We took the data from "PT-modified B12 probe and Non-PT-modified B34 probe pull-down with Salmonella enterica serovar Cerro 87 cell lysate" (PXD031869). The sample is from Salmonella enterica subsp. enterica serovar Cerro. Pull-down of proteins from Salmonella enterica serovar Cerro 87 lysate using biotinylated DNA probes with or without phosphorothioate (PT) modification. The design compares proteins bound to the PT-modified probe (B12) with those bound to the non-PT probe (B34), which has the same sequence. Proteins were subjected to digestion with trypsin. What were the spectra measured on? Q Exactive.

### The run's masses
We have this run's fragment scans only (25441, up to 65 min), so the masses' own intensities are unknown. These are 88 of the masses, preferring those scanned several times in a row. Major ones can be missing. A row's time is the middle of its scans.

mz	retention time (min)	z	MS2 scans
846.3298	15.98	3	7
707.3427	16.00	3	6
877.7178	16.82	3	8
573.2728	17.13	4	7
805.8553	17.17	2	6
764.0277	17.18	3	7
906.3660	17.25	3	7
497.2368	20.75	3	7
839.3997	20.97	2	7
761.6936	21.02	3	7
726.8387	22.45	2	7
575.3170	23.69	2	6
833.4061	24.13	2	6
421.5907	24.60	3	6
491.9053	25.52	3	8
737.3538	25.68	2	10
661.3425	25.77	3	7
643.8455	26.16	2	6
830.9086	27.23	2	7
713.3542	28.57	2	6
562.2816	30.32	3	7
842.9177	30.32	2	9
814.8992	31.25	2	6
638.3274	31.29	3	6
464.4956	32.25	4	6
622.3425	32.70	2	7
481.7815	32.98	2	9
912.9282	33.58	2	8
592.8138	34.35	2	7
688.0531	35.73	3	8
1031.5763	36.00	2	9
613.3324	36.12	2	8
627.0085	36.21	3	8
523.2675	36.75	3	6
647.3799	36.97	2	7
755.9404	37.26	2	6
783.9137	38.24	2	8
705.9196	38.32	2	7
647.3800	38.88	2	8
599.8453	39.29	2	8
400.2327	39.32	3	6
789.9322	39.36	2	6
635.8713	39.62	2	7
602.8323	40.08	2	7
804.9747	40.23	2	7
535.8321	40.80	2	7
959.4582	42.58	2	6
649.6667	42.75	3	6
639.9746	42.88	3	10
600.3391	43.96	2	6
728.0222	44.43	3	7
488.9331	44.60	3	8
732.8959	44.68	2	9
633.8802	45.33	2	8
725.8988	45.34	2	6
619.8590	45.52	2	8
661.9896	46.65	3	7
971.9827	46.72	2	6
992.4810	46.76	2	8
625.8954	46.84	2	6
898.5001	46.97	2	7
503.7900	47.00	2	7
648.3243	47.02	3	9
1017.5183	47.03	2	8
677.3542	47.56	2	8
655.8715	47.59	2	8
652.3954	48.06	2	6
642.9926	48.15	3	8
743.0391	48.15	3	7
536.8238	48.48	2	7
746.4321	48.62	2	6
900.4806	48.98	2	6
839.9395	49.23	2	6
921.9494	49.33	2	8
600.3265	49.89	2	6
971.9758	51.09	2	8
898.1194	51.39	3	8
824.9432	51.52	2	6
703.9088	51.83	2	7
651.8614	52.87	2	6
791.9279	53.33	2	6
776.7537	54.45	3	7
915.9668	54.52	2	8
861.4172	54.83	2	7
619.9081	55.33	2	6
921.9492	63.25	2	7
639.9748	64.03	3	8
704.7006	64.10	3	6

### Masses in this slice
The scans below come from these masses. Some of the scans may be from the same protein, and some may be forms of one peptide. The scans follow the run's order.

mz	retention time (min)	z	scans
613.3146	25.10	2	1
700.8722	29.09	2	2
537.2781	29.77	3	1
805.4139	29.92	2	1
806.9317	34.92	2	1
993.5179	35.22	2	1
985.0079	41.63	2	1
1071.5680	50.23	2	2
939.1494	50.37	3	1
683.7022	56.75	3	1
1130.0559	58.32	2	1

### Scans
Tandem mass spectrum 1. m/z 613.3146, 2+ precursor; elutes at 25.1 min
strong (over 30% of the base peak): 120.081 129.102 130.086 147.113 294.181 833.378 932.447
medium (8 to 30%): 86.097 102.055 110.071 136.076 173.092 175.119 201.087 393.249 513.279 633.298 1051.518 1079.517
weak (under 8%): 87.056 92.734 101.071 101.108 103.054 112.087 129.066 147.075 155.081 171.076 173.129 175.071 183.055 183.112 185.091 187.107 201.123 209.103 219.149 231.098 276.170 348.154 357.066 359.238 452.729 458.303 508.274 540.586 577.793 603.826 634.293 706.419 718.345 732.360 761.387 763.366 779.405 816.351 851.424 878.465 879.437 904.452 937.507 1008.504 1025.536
Possible sequences:
1. AEFVRDDVFK	very high
Fragment assignments:
y1 147.113
y2 294.181
y3 393.249
y4 508.274
y6 779.405
y7 878.465
y8 1025.536
y8(2+) 513.279
y9(2+) 577.793
b2 201.087
b3 348.154
b6 718.345
b7 833.378
b8 932.447
b9 1079.517
y1-H2O 129.102
y1-NH3 130.086
y2-H2O 276.170
y6-H2O 761.387
y8-NH3 1008.504
b7-NH3 816.351
a2 173.092
a8 904.452
a9 1051.518
imm(K) 101.108
imm(E) 102.055
imm(R-NH3) 112.087
imm(F) 120.081

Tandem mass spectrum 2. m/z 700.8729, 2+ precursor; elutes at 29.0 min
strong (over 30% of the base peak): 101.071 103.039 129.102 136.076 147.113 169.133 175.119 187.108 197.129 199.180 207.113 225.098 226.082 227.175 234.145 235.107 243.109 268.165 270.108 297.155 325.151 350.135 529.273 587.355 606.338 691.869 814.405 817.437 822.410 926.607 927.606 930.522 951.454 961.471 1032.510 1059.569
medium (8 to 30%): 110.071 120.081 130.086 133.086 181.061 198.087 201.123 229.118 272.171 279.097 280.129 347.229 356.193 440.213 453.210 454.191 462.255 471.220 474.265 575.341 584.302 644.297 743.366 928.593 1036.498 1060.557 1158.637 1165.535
Possible sequences:
1. QNVELNQLDLSK	very high
Fragment assignments:
y1 147.113
y2 234.145
y3 347.229
y4 462.255
y5 575.341
y7 817.437
y8 930.522
y9 1059.569
y10 1158.637
b2 243.109
b4 471.220
b5 584.302
y1-H2O 129.102
y1-NH3 130.086
b2-H2O 225.098
b2-NH3 226.082
b3-NH3 325.151
b4-H2O 453.210
b4-NH3 454.191
b9-H2O 1036.498
a1 101.071
parent-H2O(2+) 691.869
internal-LNQ 356.193
Likely co-fragmented peptide: GDPVAFAVDEQPR, charge 2, m/z 700.85; its peaks: y1 175.119, b3 270.108, y2 272.171, b5 440.213, y4 529.273, y5 644.297, y6 743.366, y7 814.405, y8 961.471, y9 1032.510

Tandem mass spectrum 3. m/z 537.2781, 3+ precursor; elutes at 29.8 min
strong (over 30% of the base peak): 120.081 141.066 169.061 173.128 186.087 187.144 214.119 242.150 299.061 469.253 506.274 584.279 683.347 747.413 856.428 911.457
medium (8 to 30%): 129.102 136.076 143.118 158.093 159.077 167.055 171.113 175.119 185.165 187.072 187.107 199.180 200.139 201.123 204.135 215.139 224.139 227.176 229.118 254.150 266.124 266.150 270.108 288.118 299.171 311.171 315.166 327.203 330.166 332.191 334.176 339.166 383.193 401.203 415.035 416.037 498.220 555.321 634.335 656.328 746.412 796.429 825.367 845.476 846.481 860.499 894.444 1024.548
Possible sequences:
1. ANLGETIDIVDHQGK	very high
Fragment assignments:
y2 204.135
y3 332.191
y4 469.253
y5 584.279
y6 683.347
y7 796.429
y8 911.457
y9 1024.548
y12(2+) 656.328
b2 186.087
b3 299.171
y1-H2O 129.102
y2-NH3 187.107
y3-NH3 315.166
b2-NH3 169.061
b4-NH3 339.166
a2 158.093
internal-GET-H2O 270.108
internal-GET 288.118
internal-TID 330.166
internal-LGET 401.203

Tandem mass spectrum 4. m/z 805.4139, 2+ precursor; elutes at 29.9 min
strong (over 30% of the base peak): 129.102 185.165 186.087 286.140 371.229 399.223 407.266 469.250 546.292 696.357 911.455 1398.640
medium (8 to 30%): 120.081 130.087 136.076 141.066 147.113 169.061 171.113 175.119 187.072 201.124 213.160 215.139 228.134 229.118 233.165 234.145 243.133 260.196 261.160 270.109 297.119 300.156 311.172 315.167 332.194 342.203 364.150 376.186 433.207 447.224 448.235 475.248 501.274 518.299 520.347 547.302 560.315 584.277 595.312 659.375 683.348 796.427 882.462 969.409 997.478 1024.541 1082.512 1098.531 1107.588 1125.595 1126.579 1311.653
The same neutral mass as scan 3, in a different charge state and at about the same time. The peaks in common include scan 3's b2, y3, y4, y5, y6, y7, y8 and y9.
Possible sequences:
1. ANLGETIDIVDHQGK	very high
Fragment assignments:
y1 147.113
y3 332.194
y4 469.250
y5 584.277
y6 683.348
y7 796.427
y8 911.455
y9 1024.541
y10 1125.595
y12 1311.653
b2 186.087
y1-H2O 129.102
y1-NH3 130.087
y3-NH3 315.167
y8-H2O(2+) 447.224
y10-H2O 1107.588
b2-NH3 169.061
internal-LGE 300.156
internal-IDI 342.203

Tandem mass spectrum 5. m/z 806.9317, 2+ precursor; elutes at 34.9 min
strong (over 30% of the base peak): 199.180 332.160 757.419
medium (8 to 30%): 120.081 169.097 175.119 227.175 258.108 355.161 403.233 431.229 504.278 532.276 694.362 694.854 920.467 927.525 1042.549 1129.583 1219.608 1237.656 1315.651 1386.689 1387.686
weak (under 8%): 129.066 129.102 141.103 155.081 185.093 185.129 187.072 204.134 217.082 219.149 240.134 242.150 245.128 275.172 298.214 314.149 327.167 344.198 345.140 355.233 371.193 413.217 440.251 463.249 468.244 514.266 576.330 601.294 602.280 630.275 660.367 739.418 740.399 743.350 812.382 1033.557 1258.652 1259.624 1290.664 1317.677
Possible sequences:
1. LIAGESDGLPGVTIDR	very high
Fragment assignments:
y1 175.119
y3 403.233
y4 504.278
y6 660.367
y7 757.419
y9 927.525
y10 1042.549
y11 1129.583
y13 1315.651
y14 1386.689
b2 227.175
b3 298.214
b4 355.233
b8 743.350
y7-H2O 739.418
y7-NH3 740.399
a2 199.180
internal-AG 129.066
internal-PG 155.081
internal-IA 185.129
internal-GE 187.072
internal-ES 217.082
internal-IAG 242.150
internal-AGE 258.108
internal-AGES 345.140
internal-IAGE 371.193
y14+i 1387.686

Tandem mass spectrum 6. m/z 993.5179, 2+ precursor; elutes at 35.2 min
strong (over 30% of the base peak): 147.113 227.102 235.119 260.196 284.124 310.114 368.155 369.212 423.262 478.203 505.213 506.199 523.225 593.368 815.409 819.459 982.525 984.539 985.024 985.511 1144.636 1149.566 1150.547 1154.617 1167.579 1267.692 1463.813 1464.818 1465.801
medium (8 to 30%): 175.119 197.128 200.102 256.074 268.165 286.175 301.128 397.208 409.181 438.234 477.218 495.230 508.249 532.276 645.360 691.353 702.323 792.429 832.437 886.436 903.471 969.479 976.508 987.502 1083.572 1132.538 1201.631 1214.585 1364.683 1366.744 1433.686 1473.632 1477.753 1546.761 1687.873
Possible sequences:
1. QAADHPVIATYPEGLYLK	very high
Fragment assignments:
y1 147.113
y2 260.196
y3 423.262
y5 593.368
y7 819.459
y8 982.525
y9 1083.572
y10 1154.617
y11 1267.692
y13 1463.813
b2 200.102
b5 523.225
b8 832.437
b9 903.471
b11 1167.579
y14-NH3(2+) 792.429
b4-H2O 368.155
b5-H2O 505.213
b5-NH3 506.199
b7-NH3 702.323
b8-NH3 815.409
b9-NH3 886.436
b11-H2O 1149.566
b11-NH3 1150.547
b14-NH3 1433.686
b15-NH3 1546.761
a5 495.230
internal-PV 197.128
internal-PE 227.102
internal-HP 235.119
internal-IAT-H2O 268.165
internal-PEG 284.124
internal-IAT 286.175
internal-PEGL 397.208
internal-PVIATY 645.360
y13+i 1464.818

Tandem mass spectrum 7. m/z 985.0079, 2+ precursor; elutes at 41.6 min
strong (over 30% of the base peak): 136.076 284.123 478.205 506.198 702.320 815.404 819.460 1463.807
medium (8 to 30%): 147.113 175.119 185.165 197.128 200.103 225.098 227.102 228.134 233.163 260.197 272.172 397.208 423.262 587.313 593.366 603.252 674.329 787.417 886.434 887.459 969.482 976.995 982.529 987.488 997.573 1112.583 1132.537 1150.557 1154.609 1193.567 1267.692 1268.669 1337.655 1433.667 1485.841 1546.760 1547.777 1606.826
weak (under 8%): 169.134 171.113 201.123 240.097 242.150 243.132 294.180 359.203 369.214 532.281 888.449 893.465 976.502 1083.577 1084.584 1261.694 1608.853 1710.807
Relative to scan 6, this peptide measures about 17.02 Da lighter. Recurring here: that scan's y3, y5, y7, y8, y9, y10, y11 and y13. Moved by the same mass: that scan's b5 to 506.198, b8 to 815.404, b9 to 886.434, b11 to 1150.557.
Possible sequences:
1. (pyro)-QAADHPVIATYPEGLYLK	very high
Fragment assignments:
y1 147.113
y2 260.197
y3 423.262
y5 593.366
y7 819.460
y8 982.529
y9 1083.577
y10 1154.609
y11 1267.692
y13 1463.807
b5 506.198
b6 603.252
b7 702.320
b8 815.404
b9 886.434
b10 987.488
b11 1150.557
b14 1433.667
b15 1546.760
b10-H2O 969.482
b11-H2O 1132.537
a5 478.205
a7 674.329
parent-NH3(2+) 976.502
internal-PV-CO 169.134
internal-GL 171.113
internal-PV 197.128
internal-PE 227.102
internal-PEG 284.123
internal-PEGL 397.208
imm(Y) 136.076
parent-NH3(2+)+i 976.995
y9+i 1084.584
b15+i 1547.777

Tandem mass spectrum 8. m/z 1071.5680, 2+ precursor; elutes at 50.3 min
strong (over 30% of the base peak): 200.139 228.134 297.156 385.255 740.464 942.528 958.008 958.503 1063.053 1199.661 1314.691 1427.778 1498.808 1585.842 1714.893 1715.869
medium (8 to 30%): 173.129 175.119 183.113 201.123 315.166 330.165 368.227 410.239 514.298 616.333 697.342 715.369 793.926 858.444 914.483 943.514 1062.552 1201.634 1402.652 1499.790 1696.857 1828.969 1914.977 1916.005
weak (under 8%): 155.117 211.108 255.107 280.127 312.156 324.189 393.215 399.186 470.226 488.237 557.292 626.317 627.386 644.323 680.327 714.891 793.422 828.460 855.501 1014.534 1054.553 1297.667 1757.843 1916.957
Possible sequences:
1. NLSLESAIDKESDLLEPLR	very high
Fragment assignments:
y1 175.119
y3 385.255
y4 514.298
y5 627.386
y6 740.464
y7 855.501
y8 942.528
y10 1199.661
y11 1314.691
y12 1427.778
y13 1498.808
y14 1585.842
y14(2+) 793.422
y15 1714.893
y16(2+) 914.483
y17 1914.977
y17(2+) 958.008
y18(2+) 1014.534
b2 228.134
b3 315.166
b5 557.292
b6 644.323
b7 715.369
b13 1402.652
y3-NH3 368.227
y11-NH3 1297.667
y15-H2O 1696.857
b2-NH3 211.108
b3-H2O 297.156
b4-H2O 410.239
b6-H2O 626.317
b7-H2O 697.342
b10-NH3 1054.553
a2 200.139
a6 616.333
parent-H2O(2+) 1062.552
parent-NH3(2+) 1063.053
internal-LS-CO 173.129
internal-LS-H2O 183.113
internal-LS 201.123
internal-SLE-H2O 312.156
internal-SLE 330.165
y17(2+)+i 958.503

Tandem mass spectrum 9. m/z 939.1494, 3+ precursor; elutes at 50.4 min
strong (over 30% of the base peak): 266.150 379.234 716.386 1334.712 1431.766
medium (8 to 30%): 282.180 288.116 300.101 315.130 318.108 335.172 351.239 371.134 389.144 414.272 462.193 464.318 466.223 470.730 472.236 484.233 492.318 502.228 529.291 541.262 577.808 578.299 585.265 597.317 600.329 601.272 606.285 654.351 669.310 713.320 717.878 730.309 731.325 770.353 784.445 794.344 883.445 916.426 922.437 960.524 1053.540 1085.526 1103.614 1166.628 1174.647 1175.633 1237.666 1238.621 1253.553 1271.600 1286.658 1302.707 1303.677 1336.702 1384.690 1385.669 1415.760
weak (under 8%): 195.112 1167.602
Possible sequences:
1. EGMALTQGPVTGELPPALLPIEEHGMK	very high
Fragment assignments:
y3 335.172
y4 472.236
y5 601.272
y6 730.309
y8(2+) 470.730
y9 1053.540
y10 1166.628
y11 1237.666
y12 1334.712
y13 1431.766
y13(2+) 716.386
b3 318.108
b4 389.144
b5 502.228
b7 731.325
b11 1085.526
b13 1271.600
b14 1384.690
y8-H2O 922.437
b3-H2O 300.101
b4-H2O 371.134
b6-H2O 585.265
b7-H2O 713.320
b8-H2O 770.353
internal-PP 195.112
internal-PPA 266.150
internal-PAL 282.180
internal-TGE 288.116
internal-LPPA 379.234
internal-PPALL 492.318
internal-PIEEH 606.285

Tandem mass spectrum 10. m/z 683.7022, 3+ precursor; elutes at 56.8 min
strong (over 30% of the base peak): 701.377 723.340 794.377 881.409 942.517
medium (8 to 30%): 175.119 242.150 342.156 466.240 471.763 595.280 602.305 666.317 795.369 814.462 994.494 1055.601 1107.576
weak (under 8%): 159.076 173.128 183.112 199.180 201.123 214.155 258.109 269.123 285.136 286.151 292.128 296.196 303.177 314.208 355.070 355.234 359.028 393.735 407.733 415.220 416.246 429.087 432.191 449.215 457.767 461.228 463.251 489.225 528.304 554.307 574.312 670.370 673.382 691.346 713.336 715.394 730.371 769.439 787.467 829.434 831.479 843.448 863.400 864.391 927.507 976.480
Possible sequences:
1. FGHFLVLQLLSAGAEYQR	very high
Fragment assignments:
y1 175.119
y2 303.177
y3 466.240
y4 595.280
y5 666.317
y6 723.340
y7 794.377
y8 881.409
y9 994.494
y10 1107.576
b3 342.156
b4 489.225
b5 602.305
b6 701.377
b7 814.462
b7(2+) 407.733
b8 942.517
b8(2+) 471.763
b9 1055.601
b9(2+) 528.304
y2-NH3 286.151
y3-NH3 449.215
y8-H2O 863.400
y9-H2O 976.480
y13-H2O(2+) 715.394
b8-NH3(2+) 463.251
a4 461.228
a5 574.312
a6 673.382
internal-SA 159.076
internal-LS-CO 173.128
internal-LS-H2O 183.112
internal-LS 201.123
internal-LQ-CO 214.155
internal-LQ 242.150
internal-GAE 258.109
internal-HF 285.136
internal-YQ 292.128
internal-LLS-H2O 296.196
internal-LLS 314.208
internal-LQL 355.234

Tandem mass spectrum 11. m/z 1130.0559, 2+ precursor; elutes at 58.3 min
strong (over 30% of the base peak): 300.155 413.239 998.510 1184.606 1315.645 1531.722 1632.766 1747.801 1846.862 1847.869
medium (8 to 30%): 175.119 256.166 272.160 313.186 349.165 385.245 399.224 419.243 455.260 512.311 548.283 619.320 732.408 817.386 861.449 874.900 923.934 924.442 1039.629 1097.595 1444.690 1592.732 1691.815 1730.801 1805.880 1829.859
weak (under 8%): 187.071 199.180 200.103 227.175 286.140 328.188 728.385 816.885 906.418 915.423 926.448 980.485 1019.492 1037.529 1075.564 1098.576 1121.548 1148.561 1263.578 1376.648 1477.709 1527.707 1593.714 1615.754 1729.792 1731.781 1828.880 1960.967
Possible sequences:
1. ADLIVDTSEMSVHELAEMLR	very high
Fragment assignments:
y1 175.119
y3 419.243
y4 548.283
y5 619.320
y6 732.408
y7 861.449
y8 998.510
y9 1097.595
y10 1184.606
y11 1315.645
y12 1444.690
y13 1531.722
y14 1632.766
y14(2+) 816.885
y15 1747.801
y16 1846.862
y16(2+) 923.934
y17(2+) 980.485
b2 187.071
b3 300.155
b4 413.239
b5 512.311
b7 728.385
b14 1527.707
y14-NH3 1615.754
y15-H2O 1729.792
y15-NH3 1730.801
y16-H2O 1828.880
y16-NH3 1829.859
y16-NH3(2+) 915.423
b9-H2O 926.448
a3 272.160
a4 385.245
parent-NH3(2+) 1121.548
internal-LI-CO 199.180
internal-LI 227.175
internal-IVD 328.188
y14(2+)+i 817.386
y16(2+)+i 924.442
y16+i 1847.869

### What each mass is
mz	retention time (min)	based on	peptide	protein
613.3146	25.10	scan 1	AEFVRDDVFK	rlmI
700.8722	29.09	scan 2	QNVELNQLDLSK	rlmI
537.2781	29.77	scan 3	ANLGETIDIVDHQGK	rlmI
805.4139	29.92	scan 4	ANLGETIDIVDHQGK	rlmI
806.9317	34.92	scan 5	LIAGESDGLPGVTIDR	rlmI
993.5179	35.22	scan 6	QAADHPVIATYPEGLYLK	rlmI
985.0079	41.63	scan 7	(pyro)-QAADHPVIATYPEGLYLK	rlmI
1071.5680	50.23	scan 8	NLSLESAIDKESDLLEPLR	rapZ
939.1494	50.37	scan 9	EGMALTQGPVTGELPPALLPIEEHGMK	rlmI
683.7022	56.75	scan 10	FGHFLVLQLLSAGAEYQR	rlmI
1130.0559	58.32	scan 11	ADLIVDTSEMSVHELAEMLR	rapZ

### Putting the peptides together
- Scans 1, 2, 3, 4, 5, 6, 7, 9 and 10: 7 peptides of Ribosomal RNA large subunit methyltransferase I (rlmI, Q8ZQ64). These scans cover residues 41-55, 111-144, 172-198, 268-289 and 379-396 of its 403 residues.
- Scans 8 and 11: 2 peptides of RNase adapter protein RapZ (rapZ, Q8ZLR8). These scans cover residues 109-127 and 130-149 of its 284 residues.